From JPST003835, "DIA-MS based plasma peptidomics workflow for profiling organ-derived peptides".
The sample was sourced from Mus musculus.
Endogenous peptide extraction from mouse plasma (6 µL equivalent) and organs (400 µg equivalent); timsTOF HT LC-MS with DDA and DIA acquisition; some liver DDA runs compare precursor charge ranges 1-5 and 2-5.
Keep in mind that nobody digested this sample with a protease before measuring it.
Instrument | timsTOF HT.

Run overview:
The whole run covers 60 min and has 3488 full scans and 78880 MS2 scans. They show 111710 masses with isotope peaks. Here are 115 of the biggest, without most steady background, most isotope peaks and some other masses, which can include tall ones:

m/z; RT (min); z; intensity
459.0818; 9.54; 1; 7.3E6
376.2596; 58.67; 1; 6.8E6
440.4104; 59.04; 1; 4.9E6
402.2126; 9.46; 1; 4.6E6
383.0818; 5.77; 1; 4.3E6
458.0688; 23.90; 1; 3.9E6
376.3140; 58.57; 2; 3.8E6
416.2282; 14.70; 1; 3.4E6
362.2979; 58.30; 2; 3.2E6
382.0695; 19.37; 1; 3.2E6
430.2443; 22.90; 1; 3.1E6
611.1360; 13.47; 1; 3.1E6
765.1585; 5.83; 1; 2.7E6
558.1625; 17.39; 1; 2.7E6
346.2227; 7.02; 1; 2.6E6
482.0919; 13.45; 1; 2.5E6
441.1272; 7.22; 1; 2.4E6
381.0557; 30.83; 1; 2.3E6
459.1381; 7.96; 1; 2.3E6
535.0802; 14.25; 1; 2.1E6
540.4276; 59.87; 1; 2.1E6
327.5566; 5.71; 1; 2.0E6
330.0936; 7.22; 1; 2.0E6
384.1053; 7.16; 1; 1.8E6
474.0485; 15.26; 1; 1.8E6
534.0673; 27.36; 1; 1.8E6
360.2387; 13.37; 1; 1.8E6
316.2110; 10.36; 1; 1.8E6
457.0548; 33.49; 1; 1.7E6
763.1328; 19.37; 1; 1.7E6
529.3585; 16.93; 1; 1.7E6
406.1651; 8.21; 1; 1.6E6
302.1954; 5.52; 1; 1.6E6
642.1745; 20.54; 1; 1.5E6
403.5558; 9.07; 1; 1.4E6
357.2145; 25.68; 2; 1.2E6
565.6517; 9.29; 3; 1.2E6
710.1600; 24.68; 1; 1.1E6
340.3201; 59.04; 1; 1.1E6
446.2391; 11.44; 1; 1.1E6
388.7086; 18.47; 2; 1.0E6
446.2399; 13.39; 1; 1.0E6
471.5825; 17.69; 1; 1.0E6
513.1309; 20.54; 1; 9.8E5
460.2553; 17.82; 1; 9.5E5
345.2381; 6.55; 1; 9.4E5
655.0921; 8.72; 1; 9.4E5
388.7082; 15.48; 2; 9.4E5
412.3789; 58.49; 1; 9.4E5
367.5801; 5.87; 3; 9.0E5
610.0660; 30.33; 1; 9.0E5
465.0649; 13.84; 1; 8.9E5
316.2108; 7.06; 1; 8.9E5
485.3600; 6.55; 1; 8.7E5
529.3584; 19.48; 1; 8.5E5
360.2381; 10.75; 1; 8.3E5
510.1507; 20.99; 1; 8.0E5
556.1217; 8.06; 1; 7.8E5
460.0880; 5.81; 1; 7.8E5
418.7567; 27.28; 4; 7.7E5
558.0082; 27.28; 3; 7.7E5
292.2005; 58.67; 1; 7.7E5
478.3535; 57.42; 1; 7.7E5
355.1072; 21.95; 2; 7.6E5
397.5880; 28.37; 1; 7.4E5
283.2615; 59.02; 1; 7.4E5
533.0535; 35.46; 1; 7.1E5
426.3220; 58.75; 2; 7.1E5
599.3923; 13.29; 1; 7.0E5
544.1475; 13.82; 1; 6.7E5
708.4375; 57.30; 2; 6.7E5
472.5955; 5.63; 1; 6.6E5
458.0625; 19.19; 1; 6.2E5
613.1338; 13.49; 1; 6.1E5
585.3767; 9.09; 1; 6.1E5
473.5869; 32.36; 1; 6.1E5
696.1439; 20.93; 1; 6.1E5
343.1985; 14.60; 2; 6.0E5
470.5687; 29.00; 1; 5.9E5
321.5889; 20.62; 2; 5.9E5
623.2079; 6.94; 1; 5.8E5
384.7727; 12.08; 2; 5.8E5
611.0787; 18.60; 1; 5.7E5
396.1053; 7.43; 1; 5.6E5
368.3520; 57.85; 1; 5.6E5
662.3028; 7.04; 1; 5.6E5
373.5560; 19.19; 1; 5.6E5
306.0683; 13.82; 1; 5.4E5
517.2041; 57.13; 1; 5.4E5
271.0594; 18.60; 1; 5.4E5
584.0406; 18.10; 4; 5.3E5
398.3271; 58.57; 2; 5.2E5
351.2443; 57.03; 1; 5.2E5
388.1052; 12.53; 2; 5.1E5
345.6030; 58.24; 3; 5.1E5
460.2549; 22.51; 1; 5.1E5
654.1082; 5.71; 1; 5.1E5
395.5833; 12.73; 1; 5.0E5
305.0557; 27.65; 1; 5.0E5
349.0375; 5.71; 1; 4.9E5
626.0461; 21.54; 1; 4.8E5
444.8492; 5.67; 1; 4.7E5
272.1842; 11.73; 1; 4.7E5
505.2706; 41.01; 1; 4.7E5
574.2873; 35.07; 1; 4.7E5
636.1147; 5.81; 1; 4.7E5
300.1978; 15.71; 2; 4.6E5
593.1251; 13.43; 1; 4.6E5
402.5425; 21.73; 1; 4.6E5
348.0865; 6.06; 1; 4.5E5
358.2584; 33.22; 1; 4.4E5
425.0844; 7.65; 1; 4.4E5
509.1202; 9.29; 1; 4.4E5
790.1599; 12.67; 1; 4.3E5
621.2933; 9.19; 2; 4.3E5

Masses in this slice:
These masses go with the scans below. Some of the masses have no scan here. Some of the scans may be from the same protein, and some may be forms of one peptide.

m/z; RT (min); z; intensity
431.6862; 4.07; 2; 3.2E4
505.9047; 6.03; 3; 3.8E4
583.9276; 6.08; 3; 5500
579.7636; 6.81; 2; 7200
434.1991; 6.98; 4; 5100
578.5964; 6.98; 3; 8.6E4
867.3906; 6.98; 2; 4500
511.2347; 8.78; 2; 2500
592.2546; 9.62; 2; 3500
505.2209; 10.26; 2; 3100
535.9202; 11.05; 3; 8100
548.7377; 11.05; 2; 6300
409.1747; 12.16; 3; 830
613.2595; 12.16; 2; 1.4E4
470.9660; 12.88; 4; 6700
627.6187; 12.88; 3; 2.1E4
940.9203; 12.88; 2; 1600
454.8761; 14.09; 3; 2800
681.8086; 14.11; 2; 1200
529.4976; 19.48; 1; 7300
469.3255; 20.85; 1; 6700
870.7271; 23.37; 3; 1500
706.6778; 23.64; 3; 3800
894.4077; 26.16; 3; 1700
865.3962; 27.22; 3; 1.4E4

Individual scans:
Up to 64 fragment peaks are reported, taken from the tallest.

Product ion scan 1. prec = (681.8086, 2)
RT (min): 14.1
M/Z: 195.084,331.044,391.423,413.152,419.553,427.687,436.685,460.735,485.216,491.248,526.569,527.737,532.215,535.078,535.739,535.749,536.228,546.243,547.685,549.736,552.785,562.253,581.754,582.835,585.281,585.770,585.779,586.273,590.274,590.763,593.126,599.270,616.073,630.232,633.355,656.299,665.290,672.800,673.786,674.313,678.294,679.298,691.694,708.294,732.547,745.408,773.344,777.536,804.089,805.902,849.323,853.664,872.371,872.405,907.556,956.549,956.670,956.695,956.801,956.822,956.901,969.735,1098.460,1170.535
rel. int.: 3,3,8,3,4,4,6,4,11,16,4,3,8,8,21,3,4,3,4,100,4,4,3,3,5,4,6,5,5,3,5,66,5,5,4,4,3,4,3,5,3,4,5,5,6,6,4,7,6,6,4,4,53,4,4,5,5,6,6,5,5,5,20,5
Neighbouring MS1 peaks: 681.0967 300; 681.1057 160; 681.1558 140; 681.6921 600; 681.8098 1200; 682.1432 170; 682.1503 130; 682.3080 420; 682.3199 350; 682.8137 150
Explained peaks: 413.15 -> b4; 427.69 -> b8-H2O 2+; 436.69 -> b8 2+; 485.22 -> b9 2+; 491.25 -> y4; 549.74 -> b10 2+; 590.27 -> b11-H2O 2+; 590.76 -> b11-NH3 2+; 599.27 -> b11 2+; 656.30 -> b6; 672.80 -> precursor-H2O 2+; 872.37 -> b8; 1098.46 -> b10
Rank 1: GHMSRSSEPEVF (secure)
Protein: Seminal vesicle secretory protein 4 (Svs4, P18419)

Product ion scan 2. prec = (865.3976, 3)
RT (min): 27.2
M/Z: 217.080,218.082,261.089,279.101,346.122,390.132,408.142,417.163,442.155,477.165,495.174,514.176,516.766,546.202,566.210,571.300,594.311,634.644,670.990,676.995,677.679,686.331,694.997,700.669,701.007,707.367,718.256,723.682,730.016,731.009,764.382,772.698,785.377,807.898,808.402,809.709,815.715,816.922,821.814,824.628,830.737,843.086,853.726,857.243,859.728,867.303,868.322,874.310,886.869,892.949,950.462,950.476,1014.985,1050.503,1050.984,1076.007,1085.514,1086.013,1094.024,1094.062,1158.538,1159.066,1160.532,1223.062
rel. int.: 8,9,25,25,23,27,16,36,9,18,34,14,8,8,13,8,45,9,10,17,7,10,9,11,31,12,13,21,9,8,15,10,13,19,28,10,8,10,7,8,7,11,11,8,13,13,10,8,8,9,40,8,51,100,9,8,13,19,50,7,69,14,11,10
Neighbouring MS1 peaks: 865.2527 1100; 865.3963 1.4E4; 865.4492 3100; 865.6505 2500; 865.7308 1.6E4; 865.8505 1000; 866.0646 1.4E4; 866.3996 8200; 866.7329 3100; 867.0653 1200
Explained peaks: 217.08 -> internal SE; 261.09 -> y2-H2O; 279.10 -> y2; 346.12 -> internal SEE; 390.13 -> y3-H2O; 408.14 -> y3; 417.16 -> internal EASE; 477.17 -> y4-H2O; 495.17 -> y4; 566.21 -> y5; 594.31 -> b10 2+; 764.38 -> b13 2+; 785.38 -> b7; 807.90 -> b14 2+; 808.40 -> b14 2+ iso1; 867.30 -> y8; 892.95 -> b16 2+; 950.46 -> b17 2+; 1014.99 -> b18 2+; 1050.50 -> b19 2+; 1085.51 -> b20-NH3 2+; 1086.01 -> b20-NH3 2+ iso1; 1094.02 -> b20 2+; 1158.54 -> b21 2+; 1223.06 -> b22 2+
Rank 1: RSSEPEVFVRPQDSIGDEASEEM (secure)
Protein: Seminal vesicle secretory protein 4 (Svs4, P18419)

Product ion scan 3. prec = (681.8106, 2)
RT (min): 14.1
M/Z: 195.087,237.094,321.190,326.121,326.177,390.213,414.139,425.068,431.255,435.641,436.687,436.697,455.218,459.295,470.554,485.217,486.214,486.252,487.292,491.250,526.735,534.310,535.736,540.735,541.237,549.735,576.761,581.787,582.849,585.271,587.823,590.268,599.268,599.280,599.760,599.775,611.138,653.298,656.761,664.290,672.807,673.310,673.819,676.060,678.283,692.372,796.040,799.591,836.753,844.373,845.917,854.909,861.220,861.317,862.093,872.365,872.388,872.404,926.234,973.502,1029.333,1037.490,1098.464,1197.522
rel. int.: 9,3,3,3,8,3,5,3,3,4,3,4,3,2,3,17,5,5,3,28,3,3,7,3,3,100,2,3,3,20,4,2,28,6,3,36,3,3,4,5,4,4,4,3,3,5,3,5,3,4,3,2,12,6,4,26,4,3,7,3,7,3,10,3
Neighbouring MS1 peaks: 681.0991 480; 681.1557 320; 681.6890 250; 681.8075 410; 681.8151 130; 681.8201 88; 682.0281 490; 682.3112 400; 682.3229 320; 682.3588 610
Same precursor as scan 1 and at about the same time. Recurring here: that scan's b8, b8 2+, b9 2+, b10, b10 2+, b11 2+ and y4.
Explained peaks: 195.09 -> b2; 436.69 -> b8 2+; 485.22 -> b9 2+; 491.25 -> y4; 540.74 -> b10-H2O 2+; 541.24 -> b10-H2O 2+ iso1; 549.74 -> b10 2+; 590.27 -> b11-H2O 2+; 599.27 -> b11 2+; 599.78 -> b11 2+ iso1; 653.30 -> y11 2+; 672.81 -> precursor-H2O 2+; 673.31 -> precursor-H2O 2+ iso1; 844.37 -> a8; 872.37 -> b8; 1037.49 -> y9; 1098.46 -> b10; 1197.52 -> b11
Rank 1: GHMSRSSEPEVF (secure)
Protein: Seminal vesicle secretory protein 4 (Svs4, P18419)

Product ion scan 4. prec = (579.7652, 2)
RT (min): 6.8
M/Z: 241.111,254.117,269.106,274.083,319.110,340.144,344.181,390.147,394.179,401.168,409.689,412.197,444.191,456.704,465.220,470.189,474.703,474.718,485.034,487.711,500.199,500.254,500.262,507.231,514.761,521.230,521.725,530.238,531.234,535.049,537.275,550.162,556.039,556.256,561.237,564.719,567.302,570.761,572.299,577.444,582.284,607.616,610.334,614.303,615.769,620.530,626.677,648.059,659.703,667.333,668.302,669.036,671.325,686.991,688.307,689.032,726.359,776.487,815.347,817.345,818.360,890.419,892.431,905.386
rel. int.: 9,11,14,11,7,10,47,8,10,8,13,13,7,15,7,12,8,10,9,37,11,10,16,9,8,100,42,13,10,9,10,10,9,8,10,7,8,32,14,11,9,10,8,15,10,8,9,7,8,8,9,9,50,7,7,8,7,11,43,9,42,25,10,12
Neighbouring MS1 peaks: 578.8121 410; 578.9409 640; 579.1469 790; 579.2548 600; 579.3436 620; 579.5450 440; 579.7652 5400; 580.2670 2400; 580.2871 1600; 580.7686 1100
Explained peaks: 241.11 -> a2; 269.11 -> b2; 344.18 -> y3; 401.17 -> internal SSEP; 456.70 -> b8 2+; 521.23 -> b9 2+; 570.76 -> precursor-H2O 2+; 668.30 -> b6-H2O; 815.35 -> b7; 890.42 -> y8
Rank 1: HMSRSSEPEV (favoured)
Protein: Seminal vesicle secretory protein 4 (Svs4, P18419), if the peptide is right
Probably mixed in: RGSQAGGGM(+15.99)SSF, 2+, precursor 579.26. Ions: 500.25 -> b5; 614.30 -> b7; 671.33 -> b8; 818.36 -> b9; 905.39 -> b10

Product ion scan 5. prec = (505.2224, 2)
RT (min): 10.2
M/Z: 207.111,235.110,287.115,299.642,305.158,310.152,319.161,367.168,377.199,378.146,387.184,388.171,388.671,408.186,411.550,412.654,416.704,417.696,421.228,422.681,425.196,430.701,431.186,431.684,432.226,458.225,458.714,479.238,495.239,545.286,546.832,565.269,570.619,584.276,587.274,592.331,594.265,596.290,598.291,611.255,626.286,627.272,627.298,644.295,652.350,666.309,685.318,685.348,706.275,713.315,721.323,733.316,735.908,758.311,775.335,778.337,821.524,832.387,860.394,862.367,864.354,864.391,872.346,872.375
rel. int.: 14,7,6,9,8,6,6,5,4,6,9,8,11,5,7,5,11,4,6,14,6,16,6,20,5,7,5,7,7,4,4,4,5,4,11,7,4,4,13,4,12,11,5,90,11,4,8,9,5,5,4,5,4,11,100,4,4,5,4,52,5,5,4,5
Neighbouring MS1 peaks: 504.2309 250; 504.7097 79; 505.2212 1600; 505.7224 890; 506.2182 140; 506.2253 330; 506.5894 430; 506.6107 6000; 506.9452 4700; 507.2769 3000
Explained peaks: 207.11 -> a2; 235.11 -> b2; 287.12 -> y2; 388.17 -> y7 2+; 422.68 -> y8-H2O 2+; 430.70 -> b8 2+; 431.68 -> y8 2+; 587.27 -> y5; 626.29 -> y6-H2O; 627.27 -> y6-NH3; 644.30 -> y6; 666.31 -> b6; 758.31 -> y7-NH3; 775.34 -> y7; 832.39 -> a8; 860.39 -> b8; 862.37 -> y8
Rank 1: FSMGSRGHM (secure)
Protein: Seminal vesicle secretory protein 4 (Svs4, P18419)

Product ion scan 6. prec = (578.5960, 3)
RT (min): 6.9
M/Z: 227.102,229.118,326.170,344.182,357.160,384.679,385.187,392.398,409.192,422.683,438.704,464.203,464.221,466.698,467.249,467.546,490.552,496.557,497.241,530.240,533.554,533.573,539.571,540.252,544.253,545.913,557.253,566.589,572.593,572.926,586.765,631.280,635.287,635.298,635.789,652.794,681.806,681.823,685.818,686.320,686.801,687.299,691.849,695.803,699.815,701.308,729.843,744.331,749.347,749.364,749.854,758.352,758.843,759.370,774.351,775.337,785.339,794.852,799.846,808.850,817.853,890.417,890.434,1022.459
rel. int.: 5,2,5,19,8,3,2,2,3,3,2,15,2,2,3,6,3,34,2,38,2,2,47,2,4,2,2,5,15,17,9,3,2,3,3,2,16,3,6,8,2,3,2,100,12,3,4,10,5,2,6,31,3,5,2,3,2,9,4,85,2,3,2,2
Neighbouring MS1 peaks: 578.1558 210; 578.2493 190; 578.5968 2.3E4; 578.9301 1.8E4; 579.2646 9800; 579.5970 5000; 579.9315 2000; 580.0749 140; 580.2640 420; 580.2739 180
Explained peaks: 227.10 -> internal EP; 229.12 -> y2-H2O; 326.17 -> y3-H2O; 344.18 -> y3; 357.16 -> b7 2+; 422.68 -> b8 2+; 544.25 -> b10 2+; 572.59 -> precursor-H2O 3+; 572.93 -> precursor-NH3 3+; 631.28 -> b12 2+; 686.32 -> y12 2+; 686.80 -> b13-H2O 2+; 687.30 -> b13-NH3 2+; 695.80 -> b13 2+; 729.84 -> y13 2+; 744.33 -> b14 2+; 749.35 -> y14-H2O 2+; 749.85 -> y14-H2O 2+ iso1; 758.35 -> y14 2+; 799.85 -> b15-H2O 2+; 808.85 -> b15 2+; 890.42 -> y8
Rank 1: SMGSRGHMSRSSEPEV (secure)
Protein: Seminal vesicle secretory protein 4 (Svs4, P18419)

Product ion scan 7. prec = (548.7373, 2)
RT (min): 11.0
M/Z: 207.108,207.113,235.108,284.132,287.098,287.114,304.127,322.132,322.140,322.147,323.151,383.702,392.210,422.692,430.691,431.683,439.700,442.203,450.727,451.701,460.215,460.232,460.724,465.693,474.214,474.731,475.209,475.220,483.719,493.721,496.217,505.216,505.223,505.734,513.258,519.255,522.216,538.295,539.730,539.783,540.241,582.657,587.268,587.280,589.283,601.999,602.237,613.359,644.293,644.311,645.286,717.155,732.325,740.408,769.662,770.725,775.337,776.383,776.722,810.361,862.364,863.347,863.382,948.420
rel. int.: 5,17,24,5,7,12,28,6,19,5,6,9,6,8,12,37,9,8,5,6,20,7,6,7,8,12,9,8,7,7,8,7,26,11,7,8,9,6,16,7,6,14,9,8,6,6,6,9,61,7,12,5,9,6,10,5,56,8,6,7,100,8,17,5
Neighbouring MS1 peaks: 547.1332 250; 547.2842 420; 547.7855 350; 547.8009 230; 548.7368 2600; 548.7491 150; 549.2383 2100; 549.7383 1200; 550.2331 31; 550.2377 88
Compared with scan 5, this peptide measures about 87.03 Da heavier. Shared peaks include that scan's y2, y5, y6, y7, y8 and y8 2+. Shifted by that mass, divided by the ion's charge: scan 5's b2 to 322.14 (b3 here), b8 2+ to 474.21 (b9 2+ here).
Explained peaks: 207.11 -> a2; 235.11 -> b2; 287.11 -> y2; 304.13 -> b3-H2O; 322.14 -> b3; 431.68 -> y8 2+; 465.69 -> b9-NH3 2+; 474.21 -> b9 2+; 496.22 -> y9-H2O 2+; 505.22 -> y9 2+; 539.73 -> precursor-H2O 2+; 587.27 -> y5; 644.29 -> y6; 775.34 -> y7; 810.36 -> b8; 862.36 -> y8
Rank 1: SFSMGSRGHM (secure)
Protein: Seminal vesicle secretory protein 4 (Svs4, P18419)

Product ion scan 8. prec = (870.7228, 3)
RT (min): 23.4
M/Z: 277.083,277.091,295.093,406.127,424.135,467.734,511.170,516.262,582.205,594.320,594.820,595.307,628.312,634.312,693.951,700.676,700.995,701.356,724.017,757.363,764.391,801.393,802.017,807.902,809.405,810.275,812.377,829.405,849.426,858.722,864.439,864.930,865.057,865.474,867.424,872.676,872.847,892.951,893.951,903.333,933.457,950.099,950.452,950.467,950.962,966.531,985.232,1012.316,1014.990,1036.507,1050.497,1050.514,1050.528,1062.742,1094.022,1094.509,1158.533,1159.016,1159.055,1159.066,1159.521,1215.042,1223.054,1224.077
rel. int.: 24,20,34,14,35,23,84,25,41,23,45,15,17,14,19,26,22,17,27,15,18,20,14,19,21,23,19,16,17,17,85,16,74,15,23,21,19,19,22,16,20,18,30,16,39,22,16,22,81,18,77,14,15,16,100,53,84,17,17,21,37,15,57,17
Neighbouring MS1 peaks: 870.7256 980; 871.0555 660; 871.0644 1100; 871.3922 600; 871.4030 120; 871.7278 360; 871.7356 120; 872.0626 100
Relative to scan 2, the neutral mass is about 15.98 Da heavier. The peaks in common include scan 2's b14 2+, b16 2+, b17 2+, b18 2+, b19 2+, b20 2+, b21 2+ and b22 2+.
Explained peaks: 277.08 -> y2-H2O; 295.09 -> y2; 406.13 -> y3-H2O; 424.14 -> y3; 511.17 -> y4; 516.26 -> b9 2+; 582.21 -> y5; 594.32 -> b10 2+; 764.39 -> b13 2+; 807.90 -> b14 2+; 864.44 -> b15 2+; 865.06 -> precursor-NH3 3+; 892.95 -> b16 2+; 950.47 -> b17 2+; 1014.99 -> b18 2+; 1050.50 -> b19 2+; 1094.02 -> b20 2+; 1158.53 -> b21 2+; 1223.05 -> b22 2+
Rank 1: RSSEPEVFVRPQDSIGDEASEEM(+15.99) (secure)
Protein: Seminal vesicle secretory protein 4 (Svs4, P18419)

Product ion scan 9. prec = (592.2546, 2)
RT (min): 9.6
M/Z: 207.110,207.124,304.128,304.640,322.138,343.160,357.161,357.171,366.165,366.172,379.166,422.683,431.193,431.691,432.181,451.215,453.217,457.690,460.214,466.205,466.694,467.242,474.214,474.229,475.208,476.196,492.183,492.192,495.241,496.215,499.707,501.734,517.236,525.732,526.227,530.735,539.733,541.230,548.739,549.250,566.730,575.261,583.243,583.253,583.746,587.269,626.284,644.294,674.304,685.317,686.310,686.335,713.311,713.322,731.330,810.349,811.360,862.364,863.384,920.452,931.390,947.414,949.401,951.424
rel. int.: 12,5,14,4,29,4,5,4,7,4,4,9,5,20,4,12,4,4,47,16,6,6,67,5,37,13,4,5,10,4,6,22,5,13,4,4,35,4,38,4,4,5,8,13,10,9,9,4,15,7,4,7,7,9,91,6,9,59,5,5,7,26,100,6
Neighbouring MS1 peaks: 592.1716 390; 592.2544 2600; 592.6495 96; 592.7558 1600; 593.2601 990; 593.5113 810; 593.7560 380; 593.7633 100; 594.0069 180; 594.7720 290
Relative to scan 7, this peptide measures about 87.03 Da heavier. The peaks in common include that scan's b3, b8 and b9 2+. Moved by the same mass, divided by the ion's charge: that scan's y5 to 674.30 (y6 here), y6 to 731.33 (y7 here), y7 to 862.36 (y8 here), y8 to 949.40 (y9 here), y8 2+ to 475.21 (y9 2+ here).
Explained peaks: 207.11 -> a2; 304.13 -> b3-H2O; 322.14 -> b3; 357.16 -> y7-H2O 2+; 366.17 -> y7 2+; 422.68 -> y8-H2O 2+; 431.69 -> y8 2+; 466.21 -> y9-H2O 2+; 466.69 -> y9-NH3 2+; 474.21 -> b9 2+; 475.21 -> y9 2+; 492.19 -> b5-H2O; 530.74 -> b10-H2O 2+; 539.73 -> b10 2+; 548.74 -> y10 2+; 583.24 -> precursor-H2O 2+; 583.75 -> precursor-NH3 2+; 587.27 -> y5; 674.30 -> y6; 713.31 -> y7-H2O; 731.33 -> y7; 810.35 -> b8; 862.36 -> y8; 931.39 -> y9-H2O; 947.41 -> b9; 949.40 -> y9
Rank 1: SFSMGSRGHMS (secure)
Protein: Seminal vesicle secretory protein 4 (Svs4, P18419)

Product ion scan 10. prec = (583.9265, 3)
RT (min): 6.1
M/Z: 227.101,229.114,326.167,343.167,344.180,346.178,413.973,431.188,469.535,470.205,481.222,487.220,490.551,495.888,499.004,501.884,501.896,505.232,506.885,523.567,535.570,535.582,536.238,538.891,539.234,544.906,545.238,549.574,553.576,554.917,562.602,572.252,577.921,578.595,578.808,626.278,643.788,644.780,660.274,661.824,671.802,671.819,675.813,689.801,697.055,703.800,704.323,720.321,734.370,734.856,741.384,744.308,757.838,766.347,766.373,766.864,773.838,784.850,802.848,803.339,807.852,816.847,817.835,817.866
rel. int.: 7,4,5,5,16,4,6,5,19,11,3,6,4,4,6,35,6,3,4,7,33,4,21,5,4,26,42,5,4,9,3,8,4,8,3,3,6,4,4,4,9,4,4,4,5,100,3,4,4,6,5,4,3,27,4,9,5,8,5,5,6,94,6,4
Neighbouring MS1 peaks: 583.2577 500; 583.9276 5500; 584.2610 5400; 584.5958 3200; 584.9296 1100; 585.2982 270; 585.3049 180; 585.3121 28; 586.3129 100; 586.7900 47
Compared with scan 6, the neutral mass is about 15.99 Da heavier. Shared peaks include that scan's y3. Shifted by that mass, divided by the ion's charge: scan 6's b13 2+ to 703.80, b15 2+ to 816.85, y14 2+ to 766.35.
Explained peaks: 229.11 -> y2-H2O; 326.17 -> y3-H2O; 344.18 -> y3; 554.92 -> y15 3+; 577.92 -> precursor-H2O 3+; 703.80 -> b13 2+; 757.84 -> y14-NH3 2+; 766.35 -> y14 2+; 807.85 -> b15-H2O 2+; 816.85 -> b15 2+
Rank 1: SMGSRGHM(+15.99)SRSSEPEV (uncertain)
Protein: Seminal vesicle secretory protein 4 (Svs4, P18419), if the peptide is right

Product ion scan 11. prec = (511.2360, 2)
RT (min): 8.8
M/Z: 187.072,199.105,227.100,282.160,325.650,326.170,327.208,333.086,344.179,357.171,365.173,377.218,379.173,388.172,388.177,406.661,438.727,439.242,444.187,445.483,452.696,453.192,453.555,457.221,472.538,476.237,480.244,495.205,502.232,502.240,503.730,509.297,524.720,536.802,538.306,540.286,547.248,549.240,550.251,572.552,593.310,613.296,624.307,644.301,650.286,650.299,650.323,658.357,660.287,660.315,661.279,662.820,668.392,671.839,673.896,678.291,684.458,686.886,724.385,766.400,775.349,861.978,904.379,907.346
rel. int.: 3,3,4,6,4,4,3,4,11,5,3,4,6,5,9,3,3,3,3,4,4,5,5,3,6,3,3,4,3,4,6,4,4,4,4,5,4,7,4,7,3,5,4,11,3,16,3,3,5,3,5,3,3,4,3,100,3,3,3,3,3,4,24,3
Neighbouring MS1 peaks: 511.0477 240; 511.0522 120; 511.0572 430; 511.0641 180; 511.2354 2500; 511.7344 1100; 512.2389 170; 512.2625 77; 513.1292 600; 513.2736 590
Compared with scan 6, the neutral mass is about 712.31 Da lighter. Shared peaks include scan 6's y3. Moved by the same mass, divided by the ion's charge: scan 6's b14 2+ to 388.17 (b7 2+ here), b15 2+ to 452.70 (b8 2+ here).
Explained peaks: 199.11 -> internal EP-CO; 227.10 -> internal EP; 326.17 -> y3-H2O; 344.18 -> y3; 357.17 -> b3-H2O; 379.17 -> b7-H2O 2+; 388.17 -> b7 2+; 444.19 -> b8-NH3 2+; 452.70 -> b8 2+; 502.23 -> precursor-H2O 2+; 549.24 -> b5; 650.29 -> a6; 660.29 -> b6-H2O; 678.29 -> b6; 775.35 -> b7; 904.38 -> b8
Rank 1: MSRSSEPEV (probable)
Protein: Seminal vesicle secretory protein 4 (Svs4, P18419)

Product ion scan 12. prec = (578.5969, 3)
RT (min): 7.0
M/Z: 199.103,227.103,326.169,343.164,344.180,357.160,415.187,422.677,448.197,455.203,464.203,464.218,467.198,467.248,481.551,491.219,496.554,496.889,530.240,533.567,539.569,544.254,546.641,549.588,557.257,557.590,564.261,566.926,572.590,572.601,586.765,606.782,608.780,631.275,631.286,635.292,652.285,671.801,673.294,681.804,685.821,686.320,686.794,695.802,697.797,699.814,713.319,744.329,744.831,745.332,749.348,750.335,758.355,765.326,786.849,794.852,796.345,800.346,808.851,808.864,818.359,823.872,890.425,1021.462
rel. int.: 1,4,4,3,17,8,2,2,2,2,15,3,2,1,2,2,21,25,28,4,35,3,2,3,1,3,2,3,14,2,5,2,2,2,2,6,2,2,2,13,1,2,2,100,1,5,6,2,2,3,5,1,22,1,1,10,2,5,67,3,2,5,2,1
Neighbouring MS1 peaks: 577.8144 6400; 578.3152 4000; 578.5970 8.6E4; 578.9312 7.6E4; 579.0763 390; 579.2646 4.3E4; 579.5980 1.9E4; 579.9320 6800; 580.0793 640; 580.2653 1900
The same precursor as scan 6 and at about the same time. Recurring here: that scan's b12 2+, b13 2+, b14 2+, b15 2+, y3, y8, y12 2+ and y14 2+.
Explained peaks: 227.10 -> internal EP; 326.17 -> y3-H2O; 344.18 -> y3; 357.16 -> b7 2+; 422.68 -> b8 2+; 544.25 -> b10 2+; 549.59 -> y15 3+; 572.59 -> precursor-H2O 3+; 631.28 -> b12 2+; 686.32 -> y12 2+; 686.79 -> b13-H2O 2+; 695.80 -> b13 2+; 713.32 -> b7; 744.33 -> b14 2+; 744.83 -> b14 2+ iso1; 745.33 -> b14 2+ iso2; 749.35 -> y14-H2O 2+; 758.36 -> y14 2+; 800.35 -> b15-NH3 2+; 808.85 -> b15 2+; 823.87 -> y15 2+; 890.43 -> y8; 1021.46 -> y9
Rank 1: SMGSRGHMSRSSEPEV (secure)
Protein: Seminal vesicle secretory protein 4 (Svs4, P18419)

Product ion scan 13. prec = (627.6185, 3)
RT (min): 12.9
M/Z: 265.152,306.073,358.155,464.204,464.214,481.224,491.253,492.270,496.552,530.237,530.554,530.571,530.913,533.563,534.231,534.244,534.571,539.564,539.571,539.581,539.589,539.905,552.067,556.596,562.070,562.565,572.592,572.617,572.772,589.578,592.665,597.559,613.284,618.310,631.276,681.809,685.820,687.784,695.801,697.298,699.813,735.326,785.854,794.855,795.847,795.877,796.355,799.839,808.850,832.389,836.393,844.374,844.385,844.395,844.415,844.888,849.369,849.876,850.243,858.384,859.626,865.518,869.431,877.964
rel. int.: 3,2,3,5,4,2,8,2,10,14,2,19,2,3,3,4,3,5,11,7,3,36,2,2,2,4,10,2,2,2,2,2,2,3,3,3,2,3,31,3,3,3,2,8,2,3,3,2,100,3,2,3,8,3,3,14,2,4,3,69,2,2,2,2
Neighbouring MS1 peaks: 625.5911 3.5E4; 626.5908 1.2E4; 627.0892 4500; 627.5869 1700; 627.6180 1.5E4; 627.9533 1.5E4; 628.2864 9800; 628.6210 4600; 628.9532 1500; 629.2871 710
Against scan 12, the neutral mass is about 147.06 Da heavier. The peaks in common include that scan's b12 2+, b13 2+ and b15 2+. Shifted by that mass: that scan's y3 to 491.25 (y4 here).
Explained peaks: 265.15 -> y2; 491.25 -> y4; 631.28 -> b12 2+; 681.81 -> y12 2+; 695.80 -> b13 2+; 735.33 -> b14-H2O 2+; 794.86 -> y14-NH3 2+; 799.84 -> b15-H2O 2+; 808.85 -> b15 2+; 849.37 -> b16-H2O 2+; 849.88 -> b16-NH3 2+; 858.38 -> b16 2+
Rank 1: SMGSRGHMSRSSEPEVF (probable)
Protein: Seminal vesicle secretory protein 4 (Svs4, P18419)

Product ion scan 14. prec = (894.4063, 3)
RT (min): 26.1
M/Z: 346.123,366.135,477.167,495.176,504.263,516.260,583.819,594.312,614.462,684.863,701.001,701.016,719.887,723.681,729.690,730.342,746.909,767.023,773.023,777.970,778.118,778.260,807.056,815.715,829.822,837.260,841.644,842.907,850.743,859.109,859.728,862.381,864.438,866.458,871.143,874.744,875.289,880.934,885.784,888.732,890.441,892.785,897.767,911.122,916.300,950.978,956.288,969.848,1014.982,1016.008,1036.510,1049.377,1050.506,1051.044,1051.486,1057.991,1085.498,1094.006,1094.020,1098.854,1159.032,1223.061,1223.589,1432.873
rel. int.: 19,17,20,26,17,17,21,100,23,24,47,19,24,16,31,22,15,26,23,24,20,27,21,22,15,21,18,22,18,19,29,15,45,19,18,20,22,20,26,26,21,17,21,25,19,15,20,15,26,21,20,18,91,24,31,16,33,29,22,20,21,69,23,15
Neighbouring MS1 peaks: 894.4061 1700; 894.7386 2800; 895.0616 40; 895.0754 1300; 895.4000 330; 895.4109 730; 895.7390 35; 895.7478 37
Compared with scan 2, the neutral mass is about 87.03 Da heavier. Shared peaks include scan 2's b10 2+, b18 2+, b19 2+, b20 2+ and b22 2+. Moved by the same mass: that scan's y2 to 366.14 (y3 here), y3 to 495.18 (y4 here).
Explained peaks: 346.12 -> internal SEE; 366.14 -> y3; 477.17 -> y4-H2O; 495.18 -> y4; 516.26 -> b9 2+; 594.31 -> b10 2+; 864.44 -> b15 2+; 888.73 -> precursor-NH3 3+; 1014.98 -> b18 2+; 1050.51 -> b19 2+; 1085.50 -> b20-NH3 2+; 1094.02 -> b20 2+; 1223.06 -> b22 2+
Rank 1: RSSEPEVFVRPQDSIGDEASEEMS (probable)
Protein: Seminal vesicle secretory protein 4 (Svs4, P18419)

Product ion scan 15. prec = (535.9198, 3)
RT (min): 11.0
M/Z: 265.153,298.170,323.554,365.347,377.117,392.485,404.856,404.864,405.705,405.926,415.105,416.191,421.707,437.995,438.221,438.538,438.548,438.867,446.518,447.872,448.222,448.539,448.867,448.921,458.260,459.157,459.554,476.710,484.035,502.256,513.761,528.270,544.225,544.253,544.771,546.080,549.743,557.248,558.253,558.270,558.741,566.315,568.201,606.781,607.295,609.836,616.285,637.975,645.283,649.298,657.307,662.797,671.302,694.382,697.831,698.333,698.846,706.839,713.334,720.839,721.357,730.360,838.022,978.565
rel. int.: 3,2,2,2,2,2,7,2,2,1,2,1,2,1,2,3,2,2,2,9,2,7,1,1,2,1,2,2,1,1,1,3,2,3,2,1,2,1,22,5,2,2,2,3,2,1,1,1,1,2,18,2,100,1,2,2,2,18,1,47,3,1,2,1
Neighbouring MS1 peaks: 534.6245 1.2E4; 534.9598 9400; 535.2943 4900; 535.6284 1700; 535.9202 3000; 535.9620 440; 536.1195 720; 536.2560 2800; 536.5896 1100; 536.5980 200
Relative to scan 3, this peptide measures about 243.13 Da heavier. Shifted by that mass, divided by the ion's charge: scan 3's b2 to 438.22 (b4 here), b8 2+ to 558.25 (b10 2+ here), b9 2+ to 606.78 (b11 2+ here), b10 2+ to 671.30 (b12 2+ here), b11 2+ to 720.84 (b13 2+ here).
Explained peaks: 265.15 -> y2; 438.22 -> b4; 549.74 -> b10-NH3 2+; 558.25 -> b10 2+; 606.78 -> b11 2+; 671.30 -> b12 2+; 720.84 -> b13 2+
Rank 1: SRGHMSRSSEPEVF (probable)
Protein: Seminal vesicle secretory protein 4 (Svs4, P18419)

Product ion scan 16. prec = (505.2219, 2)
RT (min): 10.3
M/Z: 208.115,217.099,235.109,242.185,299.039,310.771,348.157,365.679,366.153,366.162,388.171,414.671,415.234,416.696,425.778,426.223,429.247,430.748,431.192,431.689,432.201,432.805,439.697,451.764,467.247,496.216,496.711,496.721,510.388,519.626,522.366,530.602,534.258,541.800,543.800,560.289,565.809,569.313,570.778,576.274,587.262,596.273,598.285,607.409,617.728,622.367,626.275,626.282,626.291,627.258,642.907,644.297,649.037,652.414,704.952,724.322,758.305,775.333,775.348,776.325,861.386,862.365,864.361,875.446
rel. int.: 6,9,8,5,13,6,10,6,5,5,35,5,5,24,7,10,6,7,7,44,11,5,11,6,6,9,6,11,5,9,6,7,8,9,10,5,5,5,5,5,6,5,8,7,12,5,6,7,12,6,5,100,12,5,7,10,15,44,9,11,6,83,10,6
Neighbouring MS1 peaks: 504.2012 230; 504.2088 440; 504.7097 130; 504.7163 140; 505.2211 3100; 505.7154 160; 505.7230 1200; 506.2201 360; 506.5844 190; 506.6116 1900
The same precursor as scan 5 and at about the same time. The peaks in common include that scan's b2, y5, y6, y7, y7 2+, y8 and y8 2+.
Explained peaks: 217.10 -> b2-H2O; 235.11 -> b2; 366.15 -> b3; 388.17 -> y7 2+; 431.69 -> y8 2+; 432.20 -> internal MGSR; 496.22 -> precursor-H2O 2+; 496.71 -> precursor-NH3 2+; 496.72 -> precursor-H2O 2+ iso1; 587.26 -> y5; 626.28 -> y6-H2O; 627.26 -> y6-NH3; 644.30 -> y6; 758.31 -> y7-NH3; 775.33 -> y7; 862.37 -> y8
Rank 1: FSMGSRGHM (secure)
Protein: Seminal vesicle secretory protein 4 (Svs4, P18419)

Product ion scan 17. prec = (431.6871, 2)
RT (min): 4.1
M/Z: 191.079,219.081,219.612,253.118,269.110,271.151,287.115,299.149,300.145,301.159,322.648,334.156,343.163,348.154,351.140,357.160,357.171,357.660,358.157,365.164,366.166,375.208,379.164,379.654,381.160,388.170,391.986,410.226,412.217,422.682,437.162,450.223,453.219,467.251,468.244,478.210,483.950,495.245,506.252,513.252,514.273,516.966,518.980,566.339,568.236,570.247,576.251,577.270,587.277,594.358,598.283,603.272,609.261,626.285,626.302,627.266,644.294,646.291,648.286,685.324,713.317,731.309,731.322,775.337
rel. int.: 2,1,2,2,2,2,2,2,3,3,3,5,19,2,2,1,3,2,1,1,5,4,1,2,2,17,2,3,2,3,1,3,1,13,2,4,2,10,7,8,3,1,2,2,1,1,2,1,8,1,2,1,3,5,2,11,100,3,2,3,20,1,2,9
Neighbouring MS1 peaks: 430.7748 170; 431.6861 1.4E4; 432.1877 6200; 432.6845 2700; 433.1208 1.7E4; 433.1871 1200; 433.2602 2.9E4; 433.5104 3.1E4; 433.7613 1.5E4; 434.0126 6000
Compared with scan 16, the neutral mass is about 147.07 Da lighter. Recurring here: that scan's y5, y6, y7 and y7 2+. Moved by the same mass: that scan's b3 to 219.08 (b2 here).
Explained peaks: 219.08 -> b2; 287.12 -> y2; 301.16 -> internal GSR; 322.65 -> y6 2+; 348.15 -> b7-H2O 2+; 357.16 -> b7 2+; 379.16 -> y7-H2O 2+; 379.65 -> y7-NH3 2+; 388.17 -> y7 2+; 422.68 -> precursor-H2O 2+; 570.25 -> y5-NH3; 576.25 -> b6; 587.28 -> y5; 626.29 -> y6-H2O; 627.27 -> y6-NH3; 644.29 -> y6; 685.32 -> a7; 713.32 -> b7; 775.34 -> y7
Rank 1: SMGSRGHM (secure)
Protein: Seminal vesicle secretory protein 4 (Svs4, P18419)

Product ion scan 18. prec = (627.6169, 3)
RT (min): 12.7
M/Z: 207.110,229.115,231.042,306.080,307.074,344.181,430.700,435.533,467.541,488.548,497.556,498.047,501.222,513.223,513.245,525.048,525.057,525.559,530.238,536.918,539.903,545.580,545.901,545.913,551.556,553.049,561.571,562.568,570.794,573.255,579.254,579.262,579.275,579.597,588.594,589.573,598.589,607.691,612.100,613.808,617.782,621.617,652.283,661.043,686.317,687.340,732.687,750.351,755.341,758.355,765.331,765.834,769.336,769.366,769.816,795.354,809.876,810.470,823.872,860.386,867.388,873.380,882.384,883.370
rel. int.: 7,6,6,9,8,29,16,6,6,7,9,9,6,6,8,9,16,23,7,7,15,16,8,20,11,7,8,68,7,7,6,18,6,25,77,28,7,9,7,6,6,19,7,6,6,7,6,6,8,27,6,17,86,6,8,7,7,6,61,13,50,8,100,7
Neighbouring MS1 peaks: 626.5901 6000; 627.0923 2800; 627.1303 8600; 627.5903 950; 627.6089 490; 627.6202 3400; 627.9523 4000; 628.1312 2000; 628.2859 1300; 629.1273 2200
Compared with scan 12, this peptide measures about 147.06 Da heavier. Shared peaks include that scan's y3, y14 2+ and y15 2+. Moved by the same mass, divided by the ion's charge: that scan's b7 to 860.39 (b8 here), b7 2+ to 430.70 (b8 2+ here), b10 2+ to 617.78 (b11 2+ here), b13 2+ to 769.34 (b14 2+ here), b15 2+ to 882.38 (b16 2+ here).
Explained peaks: 207.11 -> a2; 229.12 -> y2-H2O; 344.18 -> y3; 430.70 -> b8 2+; 617.78 -> b11 2+; 621.62 -> precursor-H2O 3+; 758.36 -> y14 2+; 769.34 -> b14 2+; 823.87 -> y15 2+; 860.39 -> b8; 867.39 -> y16 2+; 882.38 -> b16 2+
Rank 1: FSMGSRGHMSRSSEPEV (secure)
Protein: Seminal vesicle secretory protein 4 (Svs4, P18419)

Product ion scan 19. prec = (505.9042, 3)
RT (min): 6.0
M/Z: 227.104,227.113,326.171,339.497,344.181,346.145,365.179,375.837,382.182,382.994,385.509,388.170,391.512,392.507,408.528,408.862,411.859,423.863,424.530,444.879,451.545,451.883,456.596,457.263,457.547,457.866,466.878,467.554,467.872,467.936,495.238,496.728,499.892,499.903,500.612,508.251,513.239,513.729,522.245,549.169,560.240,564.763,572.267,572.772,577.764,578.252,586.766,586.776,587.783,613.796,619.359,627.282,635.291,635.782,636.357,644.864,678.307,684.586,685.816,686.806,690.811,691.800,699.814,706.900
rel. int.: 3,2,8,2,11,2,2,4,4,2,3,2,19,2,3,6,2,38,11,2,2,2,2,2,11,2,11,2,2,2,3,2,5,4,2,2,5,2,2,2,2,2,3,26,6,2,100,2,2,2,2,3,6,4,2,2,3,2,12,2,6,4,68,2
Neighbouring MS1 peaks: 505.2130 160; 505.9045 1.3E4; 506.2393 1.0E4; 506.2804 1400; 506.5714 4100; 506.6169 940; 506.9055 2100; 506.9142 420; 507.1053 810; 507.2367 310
Compared with scan 6, the neutral mass is about 218.08 Da lighter. The peaks in common include scan 6's y3. Shifted by that mass, divided by the ion's charge: that scan's b12 2+ to 522.25 (b10 2+ here), b13 2+ to 586.77 (b11 2+ here), b14 2+ to 635.29 (b12 2+ here), b15 2+ to 699.81 (b13 2+ here).
Explained peaks: 227.10 -> internal EP; 326.17 -> y3-H2O; 344.18 -> y3; 495.24 -> b5; 499.90 -> precursor-H2O 3+; 513.24 -> b10-H2O 2+; 513.73 -> b10-NH3 2+; 522.25 -> b10 2+; 577.76 -> b11-H2O 2+; 578.25 -> b11-NH3 2+; 586.77 -> b11 2+; 635.29 -> b12 2+; 690.81 -> b13-H2O 2+; 699.81 -> b13 2+
Rank 1: GSRGHMSRSSEPEV (probable)
Protein: Seminal vesicle secretory protein 4 (Svs4, P18419)

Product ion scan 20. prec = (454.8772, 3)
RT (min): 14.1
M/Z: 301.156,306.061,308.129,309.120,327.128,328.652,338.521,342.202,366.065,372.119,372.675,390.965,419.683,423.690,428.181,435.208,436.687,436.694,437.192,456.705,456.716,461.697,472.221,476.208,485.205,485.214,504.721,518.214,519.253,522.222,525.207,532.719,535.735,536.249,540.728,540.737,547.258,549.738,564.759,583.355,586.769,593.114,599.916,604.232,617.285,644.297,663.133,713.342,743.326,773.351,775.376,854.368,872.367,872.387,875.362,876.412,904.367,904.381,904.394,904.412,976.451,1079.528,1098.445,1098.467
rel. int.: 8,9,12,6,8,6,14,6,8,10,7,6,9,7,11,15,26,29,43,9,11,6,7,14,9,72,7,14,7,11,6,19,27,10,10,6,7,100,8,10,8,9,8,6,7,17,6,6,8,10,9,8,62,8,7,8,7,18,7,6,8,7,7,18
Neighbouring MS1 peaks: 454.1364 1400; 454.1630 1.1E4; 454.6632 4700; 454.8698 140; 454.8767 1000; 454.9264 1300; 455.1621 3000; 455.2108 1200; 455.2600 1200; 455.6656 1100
Same neutral mass as scan 3, at another charge and at about the same time. Recurring here: that scan's b8, b8 2+, b9 2+, b10 and b10 2+.
Explained peaks: 328.65 -> b6 2+; 428.18 -> b8-NH3 2+; 436.69 -> b8 2+; 476.21 -> b9-H2O 2+; 485.21 -> b9 2+; 519.25 -> y9 2+; 540.73 -> b10-H2O 2+; 549.74 -> b10 2+; 644.30 -> y11-H2O 2+; 743.33 -> b7; 854.37 -> b8-H2O; 872.37 -> b8; 1098.47 -> b10
Rank 1: GHMSRSSEPEVF (secure)
Protein: Seminal vesicle secretory protein 4 (Svs4, P18419)

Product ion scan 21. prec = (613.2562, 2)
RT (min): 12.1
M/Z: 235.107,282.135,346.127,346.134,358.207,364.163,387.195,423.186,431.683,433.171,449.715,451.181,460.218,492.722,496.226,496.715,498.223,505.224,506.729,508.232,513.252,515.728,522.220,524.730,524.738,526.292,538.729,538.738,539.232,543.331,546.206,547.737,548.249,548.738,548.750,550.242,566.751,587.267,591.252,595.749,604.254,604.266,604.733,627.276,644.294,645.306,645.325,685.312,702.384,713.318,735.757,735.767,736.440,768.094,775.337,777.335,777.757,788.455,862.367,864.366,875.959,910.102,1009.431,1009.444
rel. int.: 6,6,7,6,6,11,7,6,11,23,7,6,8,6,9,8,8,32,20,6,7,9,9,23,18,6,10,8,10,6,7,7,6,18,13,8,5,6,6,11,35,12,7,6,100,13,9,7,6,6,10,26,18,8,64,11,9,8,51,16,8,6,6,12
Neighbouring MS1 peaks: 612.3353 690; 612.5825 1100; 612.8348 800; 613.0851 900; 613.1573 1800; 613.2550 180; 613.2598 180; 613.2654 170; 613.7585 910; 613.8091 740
Compared with scan 7, this peptide measures about 129.04 Da heavier. Shared peaks include scan 7's y5, y6, y7, y8, y8 2+ and y9 2+. Moved by the same mass, divided by the ion's charge: scan 7's b3 to 451.18 (b4 here), b9 2+ to 538.73 (b10 2+ here).
Explained peaks: 235.11 -> internal SF; 346.13 -> b3-H2O; 423.19 -> a4; 431.68 -> y8 2+; 433.17 -> b4-H2O; 451.18 -> b4; 496.72 -> y9-NH3 2+; 505.22 -> y9 2+; 538.73 -> b10 2+; 539.23 -> b10 2+ iso1; 548.74 -> y10 2+; 587.27 -> y5; 604.25 -> precursor-H2O 2+; 604.73 -> precursor-NH3 2+; 627.28 -> y6-NH3; 644.29 -> y6; 775.34 -> y7; 862.37 -> y8; 864.37 -> b8-H2O; 1009.43 -> y9
Rank 1: ESFSMGSRGHM (secure)
Protein: Seminal vesicle secretory protein 4 (Svs4, P18419)

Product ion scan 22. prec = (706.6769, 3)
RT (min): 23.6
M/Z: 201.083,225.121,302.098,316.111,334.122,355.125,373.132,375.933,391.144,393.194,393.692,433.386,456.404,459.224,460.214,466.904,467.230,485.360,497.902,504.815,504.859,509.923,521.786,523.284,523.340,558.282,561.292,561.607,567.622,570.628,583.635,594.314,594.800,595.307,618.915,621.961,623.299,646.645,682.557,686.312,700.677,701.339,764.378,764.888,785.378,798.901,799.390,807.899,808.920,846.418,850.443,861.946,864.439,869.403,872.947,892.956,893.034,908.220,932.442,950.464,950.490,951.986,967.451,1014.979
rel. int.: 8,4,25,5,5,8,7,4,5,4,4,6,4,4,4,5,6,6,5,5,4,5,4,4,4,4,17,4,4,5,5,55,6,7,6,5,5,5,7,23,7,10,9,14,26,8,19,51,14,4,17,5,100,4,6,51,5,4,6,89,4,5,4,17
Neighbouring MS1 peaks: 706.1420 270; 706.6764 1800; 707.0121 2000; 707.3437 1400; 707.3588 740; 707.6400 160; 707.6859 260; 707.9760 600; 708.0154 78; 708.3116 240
Against scan 2, the neutral mass is about 476.16 Da lighter. Recurring here: that scan's b7, b10 2+, b13 2+, b14 2+, b16 2+, b17 2+ and b18 2+. Moved by the same mass: that scan's y8 to 391.14 (y4 here).
Explained peaks: 302.10 -> internal GDE; 316.11 -> y3-H2O; 334.12 -> y3; 373.13 -> y4-H2O; 391.14 -> y4; 393.19 -> b7 2+; 460.21 -> b4; 594.31 -> b10 2+; 686.31 -> b6; 700.68 -> precursor-H2O 3+; 764.38 -> b13 2+; 785.38 -> b7; 798.90 -> b14-H2O 2+; 799.39 -> b14-NH3 2+; 807.90 -> b14 2+; 864.44 -> b15 2+; 892.96 -> b16 2+; 932.44 -> b8; 950.46 -> b17 2+; 1014.98 -> b18 2+
Rank 1: RSSEPEVFVRPQDSIGDEA (secure)
Protein: Seminal vesicle secretory protein 4 (Svs4, P18419)

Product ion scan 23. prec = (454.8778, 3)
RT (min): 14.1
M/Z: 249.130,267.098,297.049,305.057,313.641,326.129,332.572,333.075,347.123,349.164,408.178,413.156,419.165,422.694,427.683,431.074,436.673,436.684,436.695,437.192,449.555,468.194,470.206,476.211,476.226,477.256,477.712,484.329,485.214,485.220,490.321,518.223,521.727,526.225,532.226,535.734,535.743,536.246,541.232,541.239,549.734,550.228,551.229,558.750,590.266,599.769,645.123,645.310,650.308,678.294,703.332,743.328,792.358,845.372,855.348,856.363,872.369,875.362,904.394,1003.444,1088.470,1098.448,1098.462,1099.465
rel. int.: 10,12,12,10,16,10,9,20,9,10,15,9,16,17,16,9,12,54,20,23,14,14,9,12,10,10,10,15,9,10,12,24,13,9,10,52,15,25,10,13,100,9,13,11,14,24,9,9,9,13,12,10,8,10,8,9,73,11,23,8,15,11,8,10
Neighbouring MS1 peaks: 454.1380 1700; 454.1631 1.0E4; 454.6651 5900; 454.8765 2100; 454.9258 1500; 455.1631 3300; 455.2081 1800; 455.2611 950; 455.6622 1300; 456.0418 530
Same precursor as scan 20 and at about the same time. The peaks in common include scan 20's b7, b8, b8 2+, b9 2+, b10 and b10 2+.
Explained peaks: 326.13 -> b3; 413.16 -> b4; 427.68 -> b8-H2O 2+; 436.68 -> b8 2+; 476.21 -> b9-H2O 2+; 485.21 -> b9 2+; 541.23 -> b10-NH3 2+; 549.73 -> b10 2+; 590.27 -> b11-H2O 2+; 743.33 -> b7; 855.35 -> b8-NH3; 872.37 -> b8; 1098.46 -> b10; 1099.47 -> b10 iso1
Rank 1: GHMSRSSEPEVF (probable)
Protein: Seminal vesicle secretory protein 4 (Svs4, P18419)

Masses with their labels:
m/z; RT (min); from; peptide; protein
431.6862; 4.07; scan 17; SMGSRGHM; Svs4
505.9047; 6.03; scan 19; GSRGHMSRSSEPEV; Svs4
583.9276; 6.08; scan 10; SMGSRGHM(+15.99)SRSSEPEV (uncertain); Svs4, if the peptide is right
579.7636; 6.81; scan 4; HMSRSSEPEV (uncertain); Svs4, if the peptide is right
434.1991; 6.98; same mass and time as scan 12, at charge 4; SMGSRGHMSRSSEPEV; Svs4
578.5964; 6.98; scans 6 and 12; SMGSRGHMSRSSEPEV; Svs4
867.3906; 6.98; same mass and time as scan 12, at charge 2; SMGSRGHMSRSSEPEV; Svs4
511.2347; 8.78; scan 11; MSRSSEPEV; Svs4
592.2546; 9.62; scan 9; SFSMGSRGHMS; Svs4
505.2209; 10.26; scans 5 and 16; FSMGSRGHM; Svs4
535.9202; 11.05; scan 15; SRGHMSRSSEPEVF; Svs4
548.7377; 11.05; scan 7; SFSMGSRGHM; Svs4
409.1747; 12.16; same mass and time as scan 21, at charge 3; ESFSMGSRGHM; Svs4
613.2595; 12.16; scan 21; ESFSMGSRGHM; Svs4
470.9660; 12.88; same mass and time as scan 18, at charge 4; FSMGSRGHMSRSSEPEV; Svs4
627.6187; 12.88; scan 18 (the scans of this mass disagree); FSMGSRGHMSRSSEPEV; Svs4
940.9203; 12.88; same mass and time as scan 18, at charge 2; FSMGSRGHMSRSSEPEV; Svs4
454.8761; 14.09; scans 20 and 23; GHMSRSSEPEVF; Svs4
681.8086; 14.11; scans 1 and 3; GHMSRSSEPEVF; Svs4
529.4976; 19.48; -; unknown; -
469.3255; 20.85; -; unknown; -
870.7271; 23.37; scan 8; RSSEPEVFVRPQDSIGDEASEEM(+15.99); Svs4
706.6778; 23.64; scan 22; RSSEPEVFVRPQDSIGDEA; Svs4
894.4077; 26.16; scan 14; RSSEPEVFVRPQDSIGDEASEEMS; Svs4
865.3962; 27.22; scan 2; RSSEPEVFVRPQDSIGDEASEEM; Svs4

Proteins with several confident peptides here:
- Scans 1, 2, 3, 5, 6, 7, 8, 9, 11, 12, 13, 14, 15, 16, 17, 18, 19, 20, 21, 22 and 23: 15 peptides of Seminal vesicle secretory protein 4 (Svs4, P18419). These scans cover residues 37-72 of its 113 residues. Scans 4 and 10 may belong here too.